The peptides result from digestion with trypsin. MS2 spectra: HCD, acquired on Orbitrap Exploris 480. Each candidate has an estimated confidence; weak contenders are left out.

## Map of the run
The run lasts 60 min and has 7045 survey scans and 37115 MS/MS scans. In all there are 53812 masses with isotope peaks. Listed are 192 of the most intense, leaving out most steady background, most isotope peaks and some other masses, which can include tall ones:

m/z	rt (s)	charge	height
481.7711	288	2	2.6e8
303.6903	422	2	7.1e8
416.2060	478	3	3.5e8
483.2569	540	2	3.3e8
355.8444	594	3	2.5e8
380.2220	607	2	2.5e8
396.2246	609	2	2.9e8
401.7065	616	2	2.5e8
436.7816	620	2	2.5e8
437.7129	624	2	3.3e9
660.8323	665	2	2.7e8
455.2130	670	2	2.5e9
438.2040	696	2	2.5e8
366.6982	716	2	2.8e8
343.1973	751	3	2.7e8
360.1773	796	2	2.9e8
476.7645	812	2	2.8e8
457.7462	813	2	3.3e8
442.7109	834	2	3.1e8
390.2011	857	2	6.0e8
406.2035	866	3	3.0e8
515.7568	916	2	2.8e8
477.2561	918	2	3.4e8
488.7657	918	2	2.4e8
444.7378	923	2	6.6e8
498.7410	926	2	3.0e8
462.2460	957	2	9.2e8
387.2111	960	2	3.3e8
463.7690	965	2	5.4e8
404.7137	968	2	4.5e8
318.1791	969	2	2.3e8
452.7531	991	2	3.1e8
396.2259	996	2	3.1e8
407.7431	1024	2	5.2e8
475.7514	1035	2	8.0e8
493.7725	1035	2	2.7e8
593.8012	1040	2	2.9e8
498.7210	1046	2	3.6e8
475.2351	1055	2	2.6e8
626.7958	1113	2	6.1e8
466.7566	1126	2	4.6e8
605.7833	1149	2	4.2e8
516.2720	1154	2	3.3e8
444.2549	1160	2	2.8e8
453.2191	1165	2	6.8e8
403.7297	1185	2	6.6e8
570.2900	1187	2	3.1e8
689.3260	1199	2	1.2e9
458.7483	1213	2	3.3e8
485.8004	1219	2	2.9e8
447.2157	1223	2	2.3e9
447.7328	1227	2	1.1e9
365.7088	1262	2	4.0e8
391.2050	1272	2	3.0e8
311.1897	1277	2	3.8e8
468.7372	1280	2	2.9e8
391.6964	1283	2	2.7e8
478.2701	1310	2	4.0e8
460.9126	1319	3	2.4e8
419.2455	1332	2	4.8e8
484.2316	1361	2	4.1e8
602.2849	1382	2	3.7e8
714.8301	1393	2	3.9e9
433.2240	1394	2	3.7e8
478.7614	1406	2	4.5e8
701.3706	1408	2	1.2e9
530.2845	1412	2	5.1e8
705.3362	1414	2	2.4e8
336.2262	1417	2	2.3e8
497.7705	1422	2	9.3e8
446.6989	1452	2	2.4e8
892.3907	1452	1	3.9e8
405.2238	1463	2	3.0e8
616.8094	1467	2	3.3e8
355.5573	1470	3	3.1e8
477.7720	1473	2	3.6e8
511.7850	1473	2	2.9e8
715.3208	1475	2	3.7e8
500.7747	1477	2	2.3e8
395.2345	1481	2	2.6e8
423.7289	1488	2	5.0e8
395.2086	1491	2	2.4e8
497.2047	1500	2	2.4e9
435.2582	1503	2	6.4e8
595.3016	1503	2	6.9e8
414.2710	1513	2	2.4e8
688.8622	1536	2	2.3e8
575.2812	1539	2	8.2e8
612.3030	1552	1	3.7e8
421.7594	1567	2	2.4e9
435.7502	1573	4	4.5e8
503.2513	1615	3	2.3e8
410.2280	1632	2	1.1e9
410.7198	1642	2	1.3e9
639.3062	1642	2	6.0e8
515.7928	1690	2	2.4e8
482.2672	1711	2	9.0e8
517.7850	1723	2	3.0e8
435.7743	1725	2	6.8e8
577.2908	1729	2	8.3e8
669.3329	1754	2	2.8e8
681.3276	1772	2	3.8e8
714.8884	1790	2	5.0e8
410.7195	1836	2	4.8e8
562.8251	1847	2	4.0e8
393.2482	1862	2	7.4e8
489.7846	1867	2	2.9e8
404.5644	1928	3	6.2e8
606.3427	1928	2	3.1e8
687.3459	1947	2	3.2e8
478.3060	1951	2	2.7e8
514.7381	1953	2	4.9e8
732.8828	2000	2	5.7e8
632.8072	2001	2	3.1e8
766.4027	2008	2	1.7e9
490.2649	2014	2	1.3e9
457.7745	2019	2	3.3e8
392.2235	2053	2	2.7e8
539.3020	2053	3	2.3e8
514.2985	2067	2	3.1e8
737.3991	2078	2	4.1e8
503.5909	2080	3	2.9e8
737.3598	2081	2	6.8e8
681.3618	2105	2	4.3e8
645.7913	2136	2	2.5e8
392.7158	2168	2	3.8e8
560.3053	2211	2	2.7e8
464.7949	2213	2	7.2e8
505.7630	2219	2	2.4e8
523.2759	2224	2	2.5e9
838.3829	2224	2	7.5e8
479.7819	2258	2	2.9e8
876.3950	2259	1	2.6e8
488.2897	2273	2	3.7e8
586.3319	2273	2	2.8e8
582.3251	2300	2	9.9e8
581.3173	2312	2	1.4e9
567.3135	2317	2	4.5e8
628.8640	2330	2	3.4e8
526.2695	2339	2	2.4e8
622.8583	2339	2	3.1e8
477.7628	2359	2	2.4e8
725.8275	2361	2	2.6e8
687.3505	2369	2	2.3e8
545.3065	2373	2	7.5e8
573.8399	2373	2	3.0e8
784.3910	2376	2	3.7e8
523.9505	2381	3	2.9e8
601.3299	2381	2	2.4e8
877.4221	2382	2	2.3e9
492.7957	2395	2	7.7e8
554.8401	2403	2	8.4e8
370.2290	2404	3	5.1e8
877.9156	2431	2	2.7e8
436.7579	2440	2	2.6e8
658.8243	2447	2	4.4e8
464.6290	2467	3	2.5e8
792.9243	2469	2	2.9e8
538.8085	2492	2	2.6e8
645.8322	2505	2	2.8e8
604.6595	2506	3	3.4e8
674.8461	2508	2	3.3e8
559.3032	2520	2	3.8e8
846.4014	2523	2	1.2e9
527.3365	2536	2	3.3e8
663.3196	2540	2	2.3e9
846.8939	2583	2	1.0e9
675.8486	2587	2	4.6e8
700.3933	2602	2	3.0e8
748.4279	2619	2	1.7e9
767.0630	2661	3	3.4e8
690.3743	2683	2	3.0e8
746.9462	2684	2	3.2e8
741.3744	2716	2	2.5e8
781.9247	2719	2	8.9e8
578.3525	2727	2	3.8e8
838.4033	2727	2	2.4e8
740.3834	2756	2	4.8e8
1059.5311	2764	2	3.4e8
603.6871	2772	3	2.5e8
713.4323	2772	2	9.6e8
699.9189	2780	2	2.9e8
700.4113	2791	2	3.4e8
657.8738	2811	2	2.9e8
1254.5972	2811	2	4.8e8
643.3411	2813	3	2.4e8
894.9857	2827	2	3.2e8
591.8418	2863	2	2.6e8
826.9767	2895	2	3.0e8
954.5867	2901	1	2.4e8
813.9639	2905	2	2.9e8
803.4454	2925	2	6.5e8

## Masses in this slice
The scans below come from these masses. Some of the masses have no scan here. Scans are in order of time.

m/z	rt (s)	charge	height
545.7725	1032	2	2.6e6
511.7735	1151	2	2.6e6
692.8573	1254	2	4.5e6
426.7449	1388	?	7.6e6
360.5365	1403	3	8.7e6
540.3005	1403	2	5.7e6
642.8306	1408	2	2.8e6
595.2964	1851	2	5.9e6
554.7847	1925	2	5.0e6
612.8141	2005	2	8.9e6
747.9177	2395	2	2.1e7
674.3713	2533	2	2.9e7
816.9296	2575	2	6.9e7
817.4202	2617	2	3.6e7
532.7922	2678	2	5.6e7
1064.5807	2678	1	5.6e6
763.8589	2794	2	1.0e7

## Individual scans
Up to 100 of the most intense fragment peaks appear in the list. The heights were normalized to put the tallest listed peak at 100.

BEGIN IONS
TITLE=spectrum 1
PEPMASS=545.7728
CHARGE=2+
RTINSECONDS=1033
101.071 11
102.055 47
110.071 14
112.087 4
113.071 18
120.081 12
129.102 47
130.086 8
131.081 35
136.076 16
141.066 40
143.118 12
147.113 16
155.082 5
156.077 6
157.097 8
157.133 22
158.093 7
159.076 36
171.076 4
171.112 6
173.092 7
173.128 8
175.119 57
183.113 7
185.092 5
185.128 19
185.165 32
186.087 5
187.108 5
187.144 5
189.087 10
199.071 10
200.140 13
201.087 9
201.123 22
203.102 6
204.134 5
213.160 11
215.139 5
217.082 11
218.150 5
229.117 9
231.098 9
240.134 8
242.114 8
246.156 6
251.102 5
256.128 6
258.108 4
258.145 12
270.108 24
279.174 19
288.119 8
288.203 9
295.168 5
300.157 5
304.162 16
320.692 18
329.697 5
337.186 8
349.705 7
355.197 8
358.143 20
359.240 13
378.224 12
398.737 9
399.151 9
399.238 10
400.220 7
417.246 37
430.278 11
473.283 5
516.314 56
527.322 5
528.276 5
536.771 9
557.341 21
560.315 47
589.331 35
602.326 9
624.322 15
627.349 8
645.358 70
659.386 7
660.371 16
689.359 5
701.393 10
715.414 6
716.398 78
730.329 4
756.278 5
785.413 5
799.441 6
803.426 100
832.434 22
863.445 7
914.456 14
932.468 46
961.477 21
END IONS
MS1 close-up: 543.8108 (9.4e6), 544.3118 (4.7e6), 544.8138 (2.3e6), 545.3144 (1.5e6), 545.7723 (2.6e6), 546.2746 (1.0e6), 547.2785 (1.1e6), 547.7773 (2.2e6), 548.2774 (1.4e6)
Likeliest peptide: GTESAEVIER
Estimated confidence: 99%
Annotation:
* 102.055 = immonium E
* 112.087 = immonium R-NH3
* 131.081 = a2
* 141.066 = b2-H2O
* 158.093 = y1-NH3
* 159.076 = b2
* 173.092 = internal-AE-CO
* 175.119 = y1
* 185.165 = internal-VI-CO
* 189.087 = internal-ES-CO
* 199.071 = internal-ES-H2O
* 201.087 = internal-AE
* 201.123 = internal-EV-CO
* 203.102 = internal-TE-CO
* 213.160 = internal-VI
* 217.082 = internal-ES
* 229.117 = internal-EV
* 231.098 = internal-TE
* 270.108 = b3-H2O
* 288.119 = b3
* 300.157 = internal-AEV
* 304.162 = y2
* 399.238 = y3-H2O
* 400.220 = y3-NH3
* 417.246 = y3
* 516.314 = y4
* 536.771 = precursor-H2O^2+
* 627.349 = y5-H2O
* 645.358 = y5
* 716.398 = y6
* 785.413 = y7-H2O
* 803.426 = y7
* 914.456 = y8-H2O
* 932.468 = y8

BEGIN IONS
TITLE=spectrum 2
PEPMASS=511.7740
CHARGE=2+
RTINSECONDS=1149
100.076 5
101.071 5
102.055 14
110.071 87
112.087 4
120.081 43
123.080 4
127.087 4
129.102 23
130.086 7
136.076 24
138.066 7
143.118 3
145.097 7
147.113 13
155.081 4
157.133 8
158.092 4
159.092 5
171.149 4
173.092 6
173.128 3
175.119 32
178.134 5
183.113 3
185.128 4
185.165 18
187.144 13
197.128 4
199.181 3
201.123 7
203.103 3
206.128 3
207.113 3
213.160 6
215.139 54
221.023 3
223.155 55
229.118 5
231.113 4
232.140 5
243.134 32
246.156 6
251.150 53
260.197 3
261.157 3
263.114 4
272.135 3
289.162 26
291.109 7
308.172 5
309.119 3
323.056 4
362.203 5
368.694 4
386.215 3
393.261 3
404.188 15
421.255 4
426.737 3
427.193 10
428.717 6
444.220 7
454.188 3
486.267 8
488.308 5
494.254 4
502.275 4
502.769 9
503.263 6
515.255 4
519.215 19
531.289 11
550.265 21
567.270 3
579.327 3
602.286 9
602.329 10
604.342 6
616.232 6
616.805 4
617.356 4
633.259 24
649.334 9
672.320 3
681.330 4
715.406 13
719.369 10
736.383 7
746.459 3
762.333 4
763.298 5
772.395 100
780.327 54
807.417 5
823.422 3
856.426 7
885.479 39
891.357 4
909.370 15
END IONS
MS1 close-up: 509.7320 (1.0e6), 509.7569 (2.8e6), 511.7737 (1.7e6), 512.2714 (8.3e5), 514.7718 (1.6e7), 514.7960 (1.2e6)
Likeliest peptide: HLGLSAPGDR
Estimated confidence: 99%
Annotation:
* 110.071 = immonium H
* 112.087 = immonium R-NH3
* 158.092 = y1-NH3
* 175.119 = y1
* 223.155 = a2
* 251.150 = b2
* 272.135 = y2-H2O
* 308.172 = b3
* 393.261 = a4
* 421.255 = b4
* 427.193 = y4-NH3
* 444.220 = y4
* 502.769 = precursor-H2O^2+
* 503.263 = precursor-NH3^2+
* 515.255 = y5
* 579.327 = b6
* 602.286 = y6
* 772.395 = y8
* 885.479 = y9

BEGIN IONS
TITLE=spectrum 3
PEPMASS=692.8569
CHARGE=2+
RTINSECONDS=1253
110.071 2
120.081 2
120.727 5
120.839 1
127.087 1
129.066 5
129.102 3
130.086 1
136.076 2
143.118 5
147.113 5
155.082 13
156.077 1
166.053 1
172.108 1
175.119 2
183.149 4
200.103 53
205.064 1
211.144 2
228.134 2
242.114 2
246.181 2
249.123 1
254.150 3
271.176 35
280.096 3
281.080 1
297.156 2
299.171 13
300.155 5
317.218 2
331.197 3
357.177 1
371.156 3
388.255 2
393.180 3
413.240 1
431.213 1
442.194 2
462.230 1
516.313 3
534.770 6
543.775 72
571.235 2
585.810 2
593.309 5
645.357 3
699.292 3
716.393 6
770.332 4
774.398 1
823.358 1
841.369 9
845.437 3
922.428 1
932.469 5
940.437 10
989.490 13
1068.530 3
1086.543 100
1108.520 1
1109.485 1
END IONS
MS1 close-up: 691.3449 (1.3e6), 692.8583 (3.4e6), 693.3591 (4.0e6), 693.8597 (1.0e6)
Likeliest peptide: AGAVPGSEAEQAAVK
Estimated confidence: 99%
Annotation:
* 127.087 = internal-PG-CO
* 129.066 = b2
* 129.102 = y1-H2O
* 130.086 = y1-NH3
* 147.113 = y1
* 155.082 = internal-PG
* 172.108 = a3
* 200.103 = b3
* 228.134 = internal-GAV
* 242.114 = internal-PGS
* 246.181 = y2
* 254.150 = internal-VPG
* 271.176 = a4
* 299.171 = b4
* 317.218 = y3
* 371.156 = internal-PGSE
* 388.255 = y4
* 442.194 = internal-PGSEA
* 516.313 = y5
* 534.770 = y11-H2O^2+
* 543.775 = y11^2+
* 571.235 = internal-PGSEAE
* 593.309 = y12^2+
* 645.357 = y6
* 716.393 = y7
* 845.437 = y8
* 932.469 = y9
* 989.490 = y10
* 1068.530 = y11-H2O
* 1086.543 = y11

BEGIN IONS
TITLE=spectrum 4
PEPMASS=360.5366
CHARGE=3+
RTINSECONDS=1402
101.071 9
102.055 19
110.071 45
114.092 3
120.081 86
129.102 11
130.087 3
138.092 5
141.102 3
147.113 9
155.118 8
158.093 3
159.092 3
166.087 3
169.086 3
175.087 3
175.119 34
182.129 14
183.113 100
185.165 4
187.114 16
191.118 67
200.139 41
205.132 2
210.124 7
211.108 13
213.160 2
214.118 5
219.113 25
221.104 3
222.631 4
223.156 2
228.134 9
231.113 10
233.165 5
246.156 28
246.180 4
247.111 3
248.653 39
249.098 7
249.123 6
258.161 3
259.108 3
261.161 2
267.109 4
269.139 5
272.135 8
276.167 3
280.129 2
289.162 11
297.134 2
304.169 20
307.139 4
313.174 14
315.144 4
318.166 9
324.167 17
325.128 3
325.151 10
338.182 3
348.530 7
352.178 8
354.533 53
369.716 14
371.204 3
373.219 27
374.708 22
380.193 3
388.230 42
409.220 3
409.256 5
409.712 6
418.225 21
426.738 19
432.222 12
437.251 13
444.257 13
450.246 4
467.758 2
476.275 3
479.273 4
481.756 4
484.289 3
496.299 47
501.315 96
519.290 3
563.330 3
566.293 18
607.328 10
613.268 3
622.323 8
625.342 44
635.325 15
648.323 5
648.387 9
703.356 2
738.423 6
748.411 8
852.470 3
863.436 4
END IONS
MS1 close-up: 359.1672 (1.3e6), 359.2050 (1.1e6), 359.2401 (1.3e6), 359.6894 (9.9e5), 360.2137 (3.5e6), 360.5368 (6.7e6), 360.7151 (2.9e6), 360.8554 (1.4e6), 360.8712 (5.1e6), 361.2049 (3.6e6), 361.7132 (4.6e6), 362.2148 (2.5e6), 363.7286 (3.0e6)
Likeliest peptide: QVNIEHLAR
Estimated confidence: 99%
Annotation:
* 101.071 = a1
* 102.055 = immonium E
* 110.071 = immonium H
* 158.093 = y1-NH3
* 175.119 = y1
* 200.139 = a2
* 210.124 = b2-H2O
* 211.108 = b2-NH3
* 214.118 = internal-VN
* 228.134 = b2
* 246.156 = y2
* 248.653 = y4^2+
* 249.098 = internal-EH-H2O
* 267.109 = internal-EH
* 304.169 = y5-H2O^2+
* 313.174 = y5^2+
* 324.167 = b3-H2O
* 325.151 = b3-NH3
* 352.178 = b6-H2O^2+
* 354.533 = precursor-H2O^3+
* 369.716 = y6^2+
* 380.193 = internal-IEH
* 418.225 = y7-NH3^2+
* 426.738 = y7^2+
* 437.251 = b4-H2O
* 467.758 = y8-NH3^2+
* 476.275 = y8^2+
* 479.273 = y4-NH3
* 496.299 = y4
* 566.293 = b5-H2O
* 607.328 = y5-H2O
* 625.342 = y5
* 703.356 = b6-H2O
* 738.423 = y6
* 852.470 = y7

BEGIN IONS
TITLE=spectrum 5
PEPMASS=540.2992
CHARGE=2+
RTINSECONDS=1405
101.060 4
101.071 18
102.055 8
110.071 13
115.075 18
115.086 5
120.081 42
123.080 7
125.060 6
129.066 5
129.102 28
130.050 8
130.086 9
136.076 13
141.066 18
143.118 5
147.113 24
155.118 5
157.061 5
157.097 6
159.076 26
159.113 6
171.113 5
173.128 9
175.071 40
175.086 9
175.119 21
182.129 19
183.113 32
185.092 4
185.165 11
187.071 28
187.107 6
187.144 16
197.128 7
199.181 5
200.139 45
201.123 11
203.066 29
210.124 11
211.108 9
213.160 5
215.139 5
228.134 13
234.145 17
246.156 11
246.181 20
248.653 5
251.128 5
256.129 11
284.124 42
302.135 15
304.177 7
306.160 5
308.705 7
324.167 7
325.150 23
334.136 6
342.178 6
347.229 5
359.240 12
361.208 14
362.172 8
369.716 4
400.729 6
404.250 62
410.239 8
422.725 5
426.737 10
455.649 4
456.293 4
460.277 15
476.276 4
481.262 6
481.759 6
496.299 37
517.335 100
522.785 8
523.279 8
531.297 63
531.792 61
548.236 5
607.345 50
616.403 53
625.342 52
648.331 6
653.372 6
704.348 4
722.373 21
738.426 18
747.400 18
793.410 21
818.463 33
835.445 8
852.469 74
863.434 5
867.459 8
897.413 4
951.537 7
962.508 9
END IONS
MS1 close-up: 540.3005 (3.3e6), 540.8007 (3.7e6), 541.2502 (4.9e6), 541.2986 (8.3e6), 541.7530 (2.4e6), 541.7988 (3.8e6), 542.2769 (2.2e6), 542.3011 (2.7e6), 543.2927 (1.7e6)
Same neutral mass as scan 4, at another charge and at about the same time. Recurring here: that scan's y4, y4^2+, y5, y6, y6^2+, y7, y7^2+ and y8^2+.
Likeliest peptide: QVNIEHLAR
Estimated confidence: 99%
Annotation:
* 101.071 = a1
* 102.055 = immonium E
* 110.071 = immonium H
* 175.119 = y1
* 200.139 = a2
* 210.124 = b2-H2O
* 211.108 = b2-NH3
* 228.134 = b2
* 246.156 = y2
* 248.653 = y4^2+
* 324.167 = b3-H2O
* 325.150 = b3-NH3
* 342.178 = b3
* 359.240 = y3
* 369.716 = y6^2+
* 426.737 = y7^2+
* 476.276 = y8^2+
* 496.299 = y4
* 531.297 = precursor-H2O^2+
* 531.792 = precursor-NH3^2+
* 625.342 = y5
* 738.426 = y6
* 835.445 = y7-NH3
* 852.469 = y7
* 951.537 = y8

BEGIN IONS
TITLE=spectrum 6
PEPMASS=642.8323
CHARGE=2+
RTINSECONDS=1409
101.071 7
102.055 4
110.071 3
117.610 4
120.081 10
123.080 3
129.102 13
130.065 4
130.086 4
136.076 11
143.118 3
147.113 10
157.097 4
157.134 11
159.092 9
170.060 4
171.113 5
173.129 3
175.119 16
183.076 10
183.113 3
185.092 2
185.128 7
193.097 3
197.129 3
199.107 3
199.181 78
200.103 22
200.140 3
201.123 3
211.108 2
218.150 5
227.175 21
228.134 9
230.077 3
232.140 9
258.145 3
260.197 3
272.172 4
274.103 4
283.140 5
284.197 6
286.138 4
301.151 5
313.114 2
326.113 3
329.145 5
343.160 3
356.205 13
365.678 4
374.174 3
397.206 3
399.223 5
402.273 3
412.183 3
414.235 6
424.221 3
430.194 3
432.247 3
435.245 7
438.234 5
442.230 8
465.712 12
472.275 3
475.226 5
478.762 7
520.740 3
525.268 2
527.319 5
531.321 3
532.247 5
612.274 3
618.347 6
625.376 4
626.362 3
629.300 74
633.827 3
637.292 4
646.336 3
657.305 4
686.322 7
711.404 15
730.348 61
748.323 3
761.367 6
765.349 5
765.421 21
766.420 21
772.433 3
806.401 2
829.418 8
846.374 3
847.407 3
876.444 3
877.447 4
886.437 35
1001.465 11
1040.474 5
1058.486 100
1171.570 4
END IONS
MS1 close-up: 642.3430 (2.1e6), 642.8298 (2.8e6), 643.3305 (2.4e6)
Likeliest peptide: LIGDGVTPGNEGR
Estimated confidence: 99%
Annotation:
* 102.055 = immonium E
* 129.102 = internal-GV-CO
* 143.118 = internal-IG-CO
* 157.097 = internal-GV
* 171.113 = internal-IG
* 173.129 = internal-VT-CO
* 175.119 = y1
* 183.113 = internal-VT-H2O
* 199.107 = internal-TP
* 199.181 = a2
* 201.123 = internal-VT
* 227.175 = b2
* 230.077 = internal-GDG
* 232.140 = y2
* 258.145 = internal-GVT
* 284.197 = b3
* 286.138 = internal-IGD
* 329.145 = internal-GDGV
* 343.160 = internal-IGDG
* 365.678 = y7^2+
* 399.223 = b4
* 438.234 = b5-H2O
* 475.226 = y4
* 520.740 = y11-H2O^2+
* 532.247 = y5
* 612.274 = y6-NH3
* 629.300 = y6
* 633.827 = precursor-H2O^2+
* 730.348 = y7
* 829.418 = y8
* 886.437 = y9
* 1001.465 = y10
* 1040.474 = y11-H2O
* 1058.486 = y11
* 1171.570 = y12

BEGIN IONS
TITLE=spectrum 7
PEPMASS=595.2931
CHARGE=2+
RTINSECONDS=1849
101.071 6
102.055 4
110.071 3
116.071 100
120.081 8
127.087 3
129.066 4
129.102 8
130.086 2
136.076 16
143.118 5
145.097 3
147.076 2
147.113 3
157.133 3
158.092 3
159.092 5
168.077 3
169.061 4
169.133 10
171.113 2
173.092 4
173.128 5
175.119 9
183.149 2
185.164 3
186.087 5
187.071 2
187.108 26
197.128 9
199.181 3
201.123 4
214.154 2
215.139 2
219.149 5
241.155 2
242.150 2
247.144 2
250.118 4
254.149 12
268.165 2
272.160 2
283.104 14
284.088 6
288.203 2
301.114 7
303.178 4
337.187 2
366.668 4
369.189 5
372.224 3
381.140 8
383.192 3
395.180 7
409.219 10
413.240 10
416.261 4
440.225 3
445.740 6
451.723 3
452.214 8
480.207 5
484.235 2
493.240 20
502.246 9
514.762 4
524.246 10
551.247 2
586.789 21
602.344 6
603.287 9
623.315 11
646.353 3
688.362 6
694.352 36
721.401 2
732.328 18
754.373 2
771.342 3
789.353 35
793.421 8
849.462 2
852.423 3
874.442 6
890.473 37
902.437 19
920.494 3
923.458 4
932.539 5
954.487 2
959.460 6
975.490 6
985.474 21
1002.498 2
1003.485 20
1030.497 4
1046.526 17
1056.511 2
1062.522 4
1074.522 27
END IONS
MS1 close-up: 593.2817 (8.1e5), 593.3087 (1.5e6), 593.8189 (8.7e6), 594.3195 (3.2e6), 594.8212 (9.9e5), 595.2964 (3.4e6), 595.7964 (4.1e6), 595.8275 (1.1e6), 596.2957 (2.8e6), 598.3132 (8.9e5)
Likeliest peptide: RPDAYEGLTAP
Estimated confidence: 99%
Annotation:
* 102.055 = immonium E
* 116.071 = y1
* 136.076 = immonium Y
* 143.118 = internal-GL-CO
* 145.097 = internal-TA-CO
* 171.113 = internal-GL
* 173.092 = internal-TA
* 187.071 = internal-DA
* 187.108 = y2
* 197.128 = internal-LT-H2O
* 215.139 = internal-LT
* 254.149 = internal-GLT-H2O
* 272.160 = internal-GLT
* 366.668 = b6^2+
* 369.189 = b3
* 395.180 = b7^2+
* 440.225 = b4
* 451.723 = b8^2+
* 493.240 = b9-H2O^2+
* 502.246 = b9^2+
* 586.789 = precursor-NH3^2+
* 603.287 = b5
* 732.328 = b6
* 771.342 = b7-H2O
* 789.353 = b7
* 874.442 = a8
* 902.437 = b8
* 975.490 = a9
* 985.474 = b9-H2O
* 1003.485 = b9
* 1046.526 = a10
* 1056.511 = b10-H2O
* 1074.522 = b10

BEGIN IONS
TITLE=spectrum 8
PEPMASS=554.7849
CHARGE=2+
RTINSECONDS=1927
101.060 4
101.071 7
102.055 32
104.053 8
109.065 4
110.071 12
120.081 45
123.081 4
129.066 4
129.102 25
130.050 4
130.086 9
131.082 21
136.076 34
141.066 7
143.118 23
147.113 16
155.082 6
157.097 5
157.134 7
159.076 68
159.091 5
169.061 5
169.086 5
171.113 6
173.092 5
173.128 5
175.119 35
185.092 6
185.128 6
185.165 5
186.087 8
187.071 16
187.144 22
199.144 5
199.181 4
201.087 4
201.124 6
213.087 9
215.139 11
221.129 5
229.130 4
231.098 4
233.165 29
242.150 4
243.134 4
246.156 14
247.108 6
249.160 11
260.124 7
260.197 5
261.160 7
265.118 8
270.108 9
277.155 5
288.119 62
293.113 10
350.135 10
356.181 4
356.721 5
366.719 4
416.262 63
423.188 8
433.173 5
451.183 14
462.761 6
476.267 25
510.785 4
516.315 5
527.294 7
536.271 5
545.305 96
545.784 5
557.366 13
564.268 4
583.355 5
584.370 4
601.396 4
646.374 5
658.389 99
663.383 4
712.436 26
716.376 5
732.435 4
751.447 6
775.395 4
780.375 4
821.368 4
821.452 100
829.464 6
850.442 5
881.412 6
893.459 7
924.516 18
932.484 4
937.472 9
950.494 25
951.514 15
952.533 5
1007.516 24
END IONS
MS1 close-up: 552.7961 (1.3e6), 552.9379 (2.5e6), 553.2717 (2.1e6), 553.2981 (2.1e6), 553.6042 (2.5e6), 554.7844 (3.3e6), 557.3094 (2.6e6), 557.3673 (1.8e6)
Likeliest peptide: TGEYLEGIAR
Estimated confidence: 99%
Annotation:
* 102.055 = immonium E
* 131.082 = a2
* 136.076 = immonium Y
* 141.066 = b2-H2O
* 143.118 = internal-GI-CO
* 157.134 = internal-IA-CO
* 159.076 = b2
* 169.061 = internal-GE-H2O
* 171.113 = internal-GI
* 175.119 = y1
* 185.128 = internal-IA
* 187.071 = internal-GE
* 215.139 = internal-LE-CO
* 229.130 = y2-NH3
* 242.150 = internal-GIA
* 243.134 = internal-LE
* 246.156 = y2
* 249.160 = internal-YL-CO
* 260.124 = a3
* 265.118 = internal-EY-CO
* 270.108 = b3-H2O
* 277.155 = internal-YL
* 288.119 = b3
* 293.113 = internal-EY
* 350.135 = internal-GEY
* 416.262 = y4
* 423.188 = a4
* 433.173 = b4-H2O
* 451.183 = b4
* 527.294 = y5-H2O
* 536.271 = a5
* 545.305 = y5
* 545.784 = precursor-H2O^2+
* 564.268 = b5
* 658.389 = y6
* 821.452 = y7
* 932.484 = y8-H2O
* 950.494 = y8
* 1007.516 = y9

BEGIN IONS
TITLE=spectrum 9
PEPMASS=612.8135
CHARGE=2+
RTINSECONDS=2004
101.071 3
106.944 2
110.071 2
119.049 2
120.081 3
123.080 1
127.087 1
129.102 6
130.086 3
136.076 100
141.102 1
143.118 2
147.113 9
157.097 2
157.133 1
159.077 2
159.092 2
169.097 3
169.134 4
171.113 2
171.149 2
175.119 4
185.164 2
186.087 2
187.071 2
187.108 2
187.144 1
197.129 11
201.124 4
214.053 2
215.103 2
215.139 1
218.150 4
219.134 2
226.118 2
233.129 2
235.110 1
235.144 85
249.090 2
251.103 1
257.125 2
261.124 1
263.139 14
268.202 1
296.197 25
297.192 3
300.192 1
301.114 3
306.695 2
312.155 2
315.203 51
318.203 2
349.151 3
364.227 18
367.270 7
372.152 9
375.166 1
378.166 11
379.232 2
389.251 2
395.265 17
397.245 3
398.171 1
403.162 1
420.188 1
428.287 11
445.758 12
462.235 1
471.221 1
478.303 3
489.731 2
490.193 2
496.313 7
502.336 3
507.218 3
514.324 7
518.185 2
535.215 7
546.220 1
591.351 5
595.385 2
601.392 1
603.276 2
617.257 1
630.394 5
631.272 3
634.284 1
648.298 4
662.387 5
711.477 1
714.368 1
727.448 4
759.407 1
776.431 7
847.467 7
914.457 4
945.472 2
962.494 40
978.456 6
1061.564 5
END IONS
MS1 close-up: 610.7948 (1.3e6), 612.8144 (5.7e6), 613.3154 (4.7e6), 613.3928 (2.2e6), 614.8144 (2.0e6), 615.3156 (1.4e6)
Likeliest peptide: YVDANAYLPAK
Estimated confidence: 99%
Annotation:
* 129.102 = y1-H2O
* 130.086 = y1-NH3
* 136.076 = immonium Y
* 141.102 = internal-PA-CO
* 147.113 = y1
* 159.077 = internal-DA-CO
* 169.097 = internal-PA
* 186.087 = internal-AN
* 187.071 = internal-DA
* 187.108 = internal-VD-CO
* 201.124 = y2-NH3
* 215.103 = internal-VD
* 218.150 = y2
* 235.110 = internal-AY
* 235.144 = a2
* 257.125 = internal-ANA
* 263.139 = b2
* 297.192 = y3-H2O
* 301.114 = internal-DAN
* 315.203 = y3
* 349.151 = internal-NAY
* 372.152 = internal-DANA
* 378.166 = b3
* 420.188 = internal-ANAY
* 428.287 = y4
* 462.235 = internal-NAYL
* 546.220 = b5-NH3
* 591.351 = y5
* 617.257 = b6-NH3
* 634.284 = b6
* 662.387 = y6
* 759.407 = y7-NH3
* 776.431 = y7
* 847.467 = y8
* 945.472 = y9-NH3
* 962.494 = y9
* 1061.564 = y10

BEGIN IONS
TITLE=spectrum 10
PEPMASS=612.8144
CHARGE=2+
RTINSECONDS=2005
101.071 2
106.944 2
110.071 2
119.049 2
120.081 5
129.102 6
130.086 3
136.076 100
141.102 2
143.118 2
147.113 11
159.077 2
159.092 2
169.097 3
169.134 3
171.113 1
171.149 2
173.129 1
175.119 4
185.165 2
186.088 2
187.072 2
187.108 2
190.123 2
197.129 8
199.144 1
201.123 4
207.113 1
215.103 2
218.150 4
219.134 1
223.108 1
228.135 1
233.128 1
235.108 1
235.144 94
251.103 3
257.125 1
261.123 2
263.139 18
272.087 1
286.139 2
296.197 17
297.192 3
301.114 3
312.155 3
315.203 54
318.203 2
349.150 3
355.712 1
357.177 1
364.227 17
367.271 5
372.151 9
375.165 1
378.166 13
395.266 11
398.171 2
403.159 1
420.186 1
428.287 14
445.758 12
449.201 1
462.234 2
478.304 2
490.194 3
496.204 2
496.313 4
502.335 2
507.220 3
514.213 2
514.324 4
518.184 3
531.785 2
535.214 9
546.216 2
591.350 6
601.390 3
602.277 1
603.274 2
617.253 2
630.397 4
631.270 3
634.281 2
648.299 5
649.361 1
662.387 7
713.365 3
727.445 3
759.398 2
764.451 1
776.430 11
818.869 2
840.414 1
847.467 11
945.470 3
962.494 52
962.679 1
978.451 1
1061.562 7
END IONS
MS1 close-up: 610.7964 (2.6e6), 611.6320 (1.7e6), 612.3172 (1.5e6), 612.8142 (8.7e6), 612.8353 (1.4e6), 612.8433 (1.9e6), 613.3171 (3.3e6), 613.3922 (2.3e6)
Same precursor as scan 9 and at about the same time. Shared peaks include scan 9's y3, y4, y5, y6, y7, y8, y9 and y10.
Likeliest peptide: YVDANAYLPAK
Estimated confidence: 99%
Annotation:
* 129.102 = y1-H2O
* 130.086 = y1-NH3
* 136.076 = immonium Y
* 141.102 = internal-PA-CO
* 147.113 = y1
* 159.077 = internal-DA-CO
* 169.097 = internal-PA
* 186.088 = internal-AN
* 187.072 = internal-DA
* 187.108 = internal-VD-CO
* 201.123 = y2-NH3
* 207.113 = internal-AY-CO
* 215.103 = internal-VD
* 218.150 = y2
* 235.108 = internal-AY
* 235.144 = a2
* 257.125 = internal-ANA
* 263.139 = b2
* 286.139 = internal-VDA
* 297.192 = y3-H2O
* 301.114 = internal-DAN
* 315.203 = y3
* 349.150 = internal-NAY
* 372.151 = internal-DANA
* 378.166 = b3
* 420.186 = internal-ANAY
* 428.287 = y4
* 449.201 = b4
* 462.234 = internal-NAYL
* 546.216 = b5-NH3
* 591.350 = y5
* 617.253 = b6-NH3
* 634.281 = b6
* 662.387 = y6
* 759.398 = y7-NH3
* 776.430 = y7
* 847.467 = y8
* 945.470 = y9-NH3
* 962.494 = y9
* 1061.562 = y10

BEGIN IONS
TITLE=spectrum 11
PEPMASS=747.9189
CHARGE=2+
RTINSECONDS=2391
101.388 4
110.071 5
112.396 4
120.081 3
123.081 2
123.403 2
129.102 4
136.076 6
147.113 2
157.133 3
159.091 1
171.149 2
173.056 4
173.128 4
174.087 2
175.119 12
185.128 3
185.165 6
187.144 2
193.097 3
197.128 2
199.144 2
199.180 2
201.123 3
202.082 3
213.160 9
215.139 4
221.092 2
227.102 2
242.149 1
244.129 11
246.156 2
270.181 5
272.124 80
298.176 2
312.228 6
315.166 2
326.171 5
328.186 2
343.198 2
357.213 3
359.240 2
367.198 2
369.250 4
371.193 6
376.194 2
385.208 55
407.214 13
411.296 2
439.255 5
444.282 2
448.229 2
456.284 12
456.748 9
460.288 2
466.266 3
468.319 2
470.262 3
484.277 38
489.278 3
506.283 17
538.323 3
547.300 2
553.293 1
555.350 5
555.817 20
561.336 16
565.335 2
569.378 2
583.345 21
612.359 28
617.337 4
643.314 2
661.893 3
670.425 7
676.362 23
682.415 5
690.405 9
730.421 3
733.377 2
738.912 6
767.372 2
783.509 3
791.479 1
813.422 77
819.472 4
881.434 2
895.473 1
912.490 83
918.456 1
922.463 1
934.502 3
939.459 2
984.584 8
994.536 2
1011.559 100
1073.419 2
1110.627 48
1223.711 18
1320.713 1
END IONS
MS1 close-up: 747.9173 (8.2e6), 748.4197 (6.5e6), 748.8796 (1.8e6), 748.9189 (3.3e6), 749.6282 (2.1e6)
Likeliest peptide: DGVLVVVHDTTLAR
Estimated confidence: 99%
Annotation:
* 110.071 = immonium H
* 157.133 = internal-LA-CO
* 171.149 = internal-VV-CO
* 173.056 = b2
* 175.119 = y1
* 185.128 = internal-LA
* 185.165 = internal-VL-CO
* 187.144 = internal-TL-CO
* 197.128 = internal-TL-H2O
* 199.144 = internal-VV
* 213.160 = internal-VL
* 215.139 = internal-TL
* 244.129 = a3
* 246.156 = y2
* 270.181 = internal-GVL
* 272.124 = b3
* 312.228 = internal-VLV
* 357.213 = a4
* 359.240 = y3
* 367.198 = b4-H2O
* 369.250 = internal-GVLV
* 385.208 = b4
* 407.214 = y7^2+
* 411.296 = internal-VLVV
* 456.284 = a5
* 456.748 = y8^2+
* 460.288 = y4
* 466.266 = b5-H2O
* 484.277 = b5
* 506.283 = y9^2+
* 547.300 = y10-NH3^2+
* 555.350 = a6
* 555.817 = y10^2+
* 561.336 = y5
* 565.335 = b6-H2O
* 583.345 = b6
* 612.359 = y11^2+
* 661.893 = y12^2+
* 676.362 = y6
* 682.415 = b7
* 690.405 = y13^2+
* 738.912 = precursor-H2O^2+
* 791.479 = a8
* 813.422 = y7
* 819.472 = b8
* 912.490 = y8
* 934.502 = b9
* 994.536 = y9-NH3
* 1011.559 = y9
* 1110.627 = y10
* 1223.711 = y11
* 1320.713 = b13

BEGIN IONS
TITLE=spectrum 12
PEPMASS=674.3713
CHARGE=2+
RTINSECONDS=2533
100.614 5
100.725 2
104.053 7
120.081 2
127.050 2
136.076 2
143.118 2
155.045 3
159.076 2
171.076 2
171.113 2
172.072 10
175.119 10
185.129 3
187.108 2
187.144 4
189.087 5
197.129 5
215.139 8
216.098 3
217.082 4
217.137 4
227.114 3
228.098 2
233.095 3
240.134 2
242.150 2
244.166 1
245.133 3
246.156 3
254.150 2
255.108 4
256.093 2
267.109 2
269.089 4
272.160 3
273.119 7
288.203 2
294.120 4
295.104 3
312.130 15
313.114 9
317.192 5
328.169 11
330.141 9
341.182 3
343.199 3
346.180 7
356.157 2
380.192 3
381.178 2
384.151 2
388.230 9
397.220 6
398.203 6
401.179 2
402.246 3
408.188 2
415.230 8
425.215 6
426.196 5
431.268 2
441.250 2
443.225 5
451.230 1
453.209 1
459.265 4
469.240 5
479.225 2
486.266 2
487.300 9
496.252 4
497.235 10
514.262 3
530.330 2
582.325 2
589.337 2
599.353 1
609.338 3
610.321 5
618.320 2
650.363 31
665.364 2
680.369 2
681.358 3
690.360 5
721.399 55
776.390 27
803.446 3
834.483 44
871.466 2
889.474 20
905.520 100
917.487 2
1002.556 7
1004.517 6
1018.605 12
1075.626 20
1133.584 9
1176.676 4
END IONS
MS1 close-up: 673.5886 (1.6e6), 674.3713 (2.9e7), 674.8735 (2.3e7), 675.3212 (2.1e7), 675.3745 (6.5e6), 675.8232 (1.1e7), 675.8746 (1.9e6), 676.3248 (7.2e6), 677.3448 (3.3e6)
Likeliest peptide: LTMLLTGTDNIR
Estimated confidence: 99%
Annotation:
* 104.053 = immonium M
* 175.119 = y1
* 187.144 = a2
* 197.129 = b2-H2O
* 215.139 = b2
* 254.150 = internal-LTG-H2O
* 272.160 = internal-LTG
* 288.203 = y2
* 328.169 = b3-H2O
* 346.180 = b3
* 402.246 = y3
* 431.268 = a4
* 441.250 = b4-H2O
* 459.265 = b4
* 618.320 = y5
* 665.364 = precursor-H2O^2+
* 776.390 = y7
* 871.466 = y8-H2O
* 889.474 = y8
* 1002.556 = y9

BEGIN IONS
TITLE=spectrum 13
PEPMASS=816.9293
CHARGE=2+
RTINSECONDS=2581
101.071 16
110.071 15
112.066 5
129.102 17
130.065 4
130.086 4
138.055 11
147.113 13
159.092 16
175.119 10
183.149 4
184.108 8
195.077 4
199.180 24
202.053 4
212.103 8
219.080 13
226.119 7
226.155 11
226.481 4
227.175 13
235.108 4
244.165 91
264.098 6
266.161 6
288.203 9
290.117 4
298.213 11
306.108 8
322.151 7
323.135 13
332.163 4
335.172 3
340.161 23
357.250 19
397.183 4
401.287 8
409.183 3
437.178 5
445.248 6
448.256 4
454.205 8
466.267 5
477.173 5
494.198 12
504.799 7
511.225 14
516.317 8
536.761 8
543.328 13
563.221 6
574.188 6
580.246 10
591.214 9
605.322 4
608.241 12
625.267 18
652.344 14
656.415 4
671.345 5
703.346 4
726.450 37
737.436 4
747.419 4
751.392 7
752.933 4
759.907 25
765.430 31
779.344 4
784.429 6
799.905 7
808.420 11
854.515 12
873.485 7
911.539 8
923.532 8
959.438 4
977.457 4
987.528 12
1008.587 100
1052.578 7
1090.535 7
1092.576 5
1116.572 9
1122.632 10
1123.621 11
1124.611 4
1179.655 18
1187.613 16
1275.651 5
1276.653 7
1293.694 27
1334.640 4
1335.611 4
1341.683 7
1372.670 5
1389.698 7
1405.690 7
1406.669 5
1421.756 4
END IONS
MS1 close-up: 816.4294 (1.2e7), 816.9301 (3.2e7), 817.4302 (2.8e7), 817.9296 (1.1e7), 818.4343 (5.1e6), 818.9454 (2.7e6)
Likeliest peptide: NPQNGNPGPTLWLPK
Estimated confidence: 99%
Annotation:
* 101.071 = immonium Q
* 129.102 = y1-H2O
* 130.086 = y1-NH3
* 147.113 = y1
* 159.092 = immonium W
* 184.108 = a2
* 195.077 = b2-NH3
* 212.103 = b2
* 226.119 = internal-PQ
* 226.155 = y2-H2O
* 244.165 = y2
* 322.151 = b3-H2O
* 323.135 = b3-NH3
* 340.161 = b3
* 357.250 = y3
* 397.183 = internal-PQNG
* 437.178 = b4-NH3
* 454.205 = b4
* 466.267 = internal-PGPTL
* 494.198 = b5-NH3
* 504.799 = y9^2+
* 511.225 = b5
* 543.328 = y4
* 608.241 = b6-NH3
* 625.267 = b6
* 652.344 = internal-PGPTLW
* 656.415 = y5
* 751.392 = y14-NH3^2+
* 759.907 = y14^2+
* 779.344 = b8
* 808.420 = precursor-NH3^2+
* 854.515 = y7
* 911.539 = y8
* 959.438 = b10-H2O
* 1008.587 = y9
* 1090.535 = b11
* 1122.632 = y10
* 1179.655 = y11
* 1293.694 = y12
* 1372.670 = b13-NH3
* 1389.698 = b13
* 1421.756 = y13

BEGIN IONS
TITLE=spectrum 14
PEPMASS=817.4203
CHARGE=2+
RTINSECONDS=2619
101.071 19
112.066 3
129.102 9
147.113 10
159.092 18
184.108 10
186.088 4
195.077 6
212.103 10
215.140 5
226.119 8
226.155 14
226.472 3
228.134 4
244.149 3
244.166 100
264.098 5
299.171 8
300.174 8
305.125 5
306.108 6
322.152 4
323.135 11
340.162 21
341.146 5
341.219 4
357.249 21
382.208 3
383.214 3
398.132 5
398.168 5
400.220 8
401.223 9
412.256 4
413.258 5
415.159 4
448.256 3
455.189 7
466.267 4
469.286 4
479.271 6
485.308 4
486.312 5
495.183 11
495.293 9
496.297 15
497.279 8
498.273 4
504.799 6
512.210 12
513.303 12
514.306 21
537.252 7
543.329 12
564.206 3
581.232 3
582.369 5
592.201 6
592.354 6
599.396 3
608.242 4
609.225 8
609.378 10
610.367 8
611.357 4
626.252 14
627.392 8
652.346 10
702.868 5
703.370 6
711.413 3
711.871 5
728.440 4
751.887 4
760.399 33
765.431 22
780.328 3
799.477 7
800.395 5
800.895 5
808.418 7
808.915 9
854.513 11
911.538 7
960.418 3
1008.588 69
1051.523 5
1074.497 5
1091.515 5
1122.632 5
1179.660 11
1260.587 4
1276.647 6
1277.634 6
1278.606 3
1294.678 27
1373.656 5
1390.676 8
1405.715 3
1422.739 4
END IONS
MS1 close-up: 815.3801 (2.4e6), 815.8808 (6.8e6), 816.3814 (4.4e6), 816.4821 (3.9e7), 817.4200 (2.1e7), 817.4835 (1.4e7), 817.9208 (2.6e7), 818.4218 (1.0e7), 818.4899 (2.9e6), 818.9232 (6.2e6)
Against scan 13, the neutral mass is about 0.98 Da heavier. Shared peaks include scan 13's y3, y4, y7, y8, y9, y9^2+, y10 and y11. Shifted by that mass: that scan's b4 to 455.189, b5 to 512.210, b6 to 626.252, b8 to 780.328, b11 to 1091.515.
Likeliest peptide: NPQN(deam)GNPGPTLWLPK
Estimated confidence: 99%
Annotation:
* 101.071 = immonium Q
* 129.102 = y1-H2O
* 147.113 = y1
* 159.092 = immonium W
* 184.108 = a2
* 195.077 = b2-NH3
* 212.103 = b2
* 215.140 = internal-TL
* 226.119 = internal-PQ
* 226.155 = y2-H2O
* 244.166 = y2
* 322.152 = b3-H2O
* 323.135 = b3-NH3
* 340.162 = b3
* 341.146 = internal-PQN(deam)
* 357.249 = y3
* 398.168 = internal-PQN(deam)G
* 413.258 = internal-LWL
* 415.159 = internal-QN(deam)GN
* 455.189 = b4
* 466.267 = internal-PGPTL
* 495.183 = b5-NH3
* 498.273 = internal-PTLW
* 504.799 = y9^2+
* 512.210 = b5
* 514.306 = internal-TLWL
* 543.329 = y4
* 608.242 = b6-H2O
* 609.225 = b6-NH3
* 611.357 = internal-PTLWL
* 626.252 = b6
* 652.346 = internal-PGPTLW
* 702.868 = y13-H2O^2+
* 703.370 = y13-H2O^2+ isotope
* 711.871 = y13^2+
* 751.887 = y14-NH3^2+
* 760.399 = y14^2+
* 780.328 = b8
* 808.418 = precursor-H2O^2+
* 808.915 = precursor-NH3^2+
* 854.513 = y7
* 911.538 = y8
* 960.418 = b10-H2O
* 1008.588 = y9
* 1091.515 = b11
* 1122.632 = y10
* 1179.660 = y11
* 1294.678 = y12
* 1373.656 = b13-NH3
* 1390.676 = b13
* 1405.715 = y13-NH3
* 1422.739 = y13

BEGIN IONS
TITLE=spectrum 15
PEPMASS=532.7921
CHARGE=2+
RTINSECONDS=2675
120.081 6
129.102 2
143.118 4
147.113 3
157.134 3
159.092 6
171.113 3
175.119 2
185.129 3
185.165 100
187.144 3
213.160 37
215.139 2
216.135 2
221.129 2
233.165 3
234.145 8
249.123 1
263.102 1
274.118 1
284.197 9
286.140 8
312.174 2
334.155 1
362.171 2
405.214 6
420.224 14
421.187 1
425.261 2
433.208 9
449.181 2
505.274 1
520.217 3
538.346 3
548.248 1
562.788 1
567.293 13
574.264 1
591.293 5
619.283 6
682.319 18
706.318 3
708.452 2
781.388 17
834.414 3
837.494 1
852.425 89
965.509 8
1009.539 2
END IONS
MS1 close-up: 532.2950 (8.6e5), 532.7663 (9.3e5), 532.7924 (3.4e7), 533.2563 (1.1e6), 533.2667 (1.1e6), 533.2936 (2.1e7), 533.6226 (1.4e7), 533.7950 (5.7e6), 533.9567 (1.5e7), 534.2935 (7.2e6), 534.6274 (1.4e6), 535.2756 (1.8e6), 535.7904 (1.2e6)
Likeliest peptide: VIAVDFWSK
Estimated confidence: 99%
Annotation:
* 120.081 = immonium F
* 129.102 = y1-H2O
* 143.118 = internal-AV-CO
* 147.113 = y1
* 157.134 = internal-IA-CO
* 159.092 = immonium W
* 171.113 = internal-AV
* 185.129 = internal-IA
* 185.165 = a2
* 213.160 = b2
* 216.135 = y2-H2O
* 234.145 = y2
* 263.102 = internal-DF
* 274.118 = internal-WS
* 284.197 = b3
* 286.140 = internal-AVD
* 334.155 = internal-FW
* 362.171 = internal-VDF
* 420.224 = y3
* 421.187 = internal-FWS
* 433.208 = internal-AVDF
* 449.181 = internal-DFW
* 548.248 = internal-VDFW
* 567.293 = y4
* 682.319 = y5
* 781.388 = y6
* 834.414 = y7-H2O
* 852.425 = y7
* 965.509 = y8
Probably mixed in: ITFIDGDEGILLHR (3+), giving y1 175.119, b2 215.139, y3 425.261, y4 538.346, y6 708.452, y7 837.494, y9 1009.539

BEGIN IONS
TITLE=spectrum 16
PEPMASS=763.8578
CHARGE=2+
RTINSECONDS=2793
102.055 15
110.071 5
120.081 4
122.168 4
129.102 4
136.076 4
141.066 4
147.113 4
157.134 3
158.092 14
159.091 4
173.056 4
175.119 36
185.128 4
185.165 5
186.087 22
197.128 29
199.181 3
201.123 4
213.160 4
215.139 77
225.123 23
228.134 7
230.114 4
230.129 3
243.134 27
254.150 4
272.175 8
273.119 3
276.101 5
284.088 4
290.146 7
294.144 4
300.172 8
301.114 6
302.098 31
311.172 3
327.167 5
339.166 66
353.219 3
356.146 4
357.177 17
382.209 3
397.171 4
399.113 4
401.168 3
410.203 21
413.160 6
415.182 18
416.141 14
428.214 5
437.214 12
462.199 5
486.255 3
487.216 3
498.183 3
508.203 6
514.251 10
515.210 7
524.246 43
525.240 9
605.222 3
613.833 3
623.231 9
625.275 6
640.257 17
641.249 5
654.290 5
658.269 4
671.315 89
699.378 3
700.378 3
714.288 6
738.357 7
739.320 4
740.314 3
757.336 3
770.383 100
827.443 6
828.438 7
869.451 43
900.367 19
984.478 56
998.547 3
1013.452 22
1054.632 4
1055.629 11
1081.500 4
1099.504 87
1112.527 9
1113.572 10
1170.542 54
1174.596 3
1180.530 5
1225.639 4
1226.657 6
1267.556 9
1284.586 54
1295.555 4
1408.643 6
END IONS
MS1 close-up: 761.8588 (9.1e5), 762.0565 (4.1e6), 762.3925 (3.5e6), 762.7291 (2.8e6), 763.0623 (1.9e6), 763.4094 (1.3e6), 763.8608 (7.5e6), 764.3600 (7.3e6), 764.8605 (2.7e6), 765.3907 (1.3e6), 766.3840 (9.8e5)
Likeliest peptide: ELNADDVVFSFDR
Estimated confidence: 99%
Annotation:
* 102.055 = a1
* 120.081 = immonium F
* 158.092 = y1-NH3
* 175.119 = y1
* 186.087 = internal-NA
* 215.139 = a2
* 225.123 = b2-H2O
* 228.134 = internal-LN
* 243.134 = b2
* 273.119 = y2-NH3
* 290.146 = y2
* 301.114 = internal-NAD
* 302.098 = internal-ADD
* 339.166 = b3-H2O
* 357.177 = b3
* 401.168 = internal-ADDV
* 410.203 = b4-H2O
* 416.141 = internal-NADD
* 428.214 = b4
* 437.214 = y3
* 524.246 = y4
* 640.257 = b6-H2O
* 654.290 = y5-NH3
* 658.269 = b6
* 671.315 = y5
* 739.320 = b7-H2O
* 740.314 = b7-NH3
* 757.336 = b7
* 770.383 = y6
* 869.451 = y7
* 984.478 = y8
* 1081.500 = y9-H2O
* 1099.504 = y9
* 1170.542 = y10
* 1267.556 = y11-NH3
* 1284.586 = y11

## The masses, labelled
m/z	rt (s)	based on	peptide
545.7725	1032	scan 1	GTESAEVIER
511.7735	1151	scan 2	HLGLSAPGDR
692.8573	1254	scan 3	AGAVPGSEAEQAAVK
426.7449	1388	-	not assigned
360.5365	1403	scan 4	QVNIEHLAR
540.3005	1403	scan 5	QVNIEHLAR
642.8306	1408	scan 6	LIGDGVTPGNEGR
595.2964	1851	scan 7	RPDAYEGLTAP
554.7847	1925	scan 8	TGEYLEGIAR
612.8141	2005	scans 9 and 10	YVDANAYLPAK
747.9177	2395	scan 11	DGVLVVVHDTTLAR
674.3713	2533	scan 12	LTMLLTGTDNIR
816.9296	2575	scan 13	NPQNGNPGPTLWLPK
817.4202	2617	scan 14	NPQN(deam)GNPGPTLWLPK
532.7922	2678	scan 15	VIAVDFWSK
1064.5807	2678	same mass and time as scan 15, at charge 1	VIAVDFWSK
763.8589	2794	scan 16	ELNADDVVFSFDR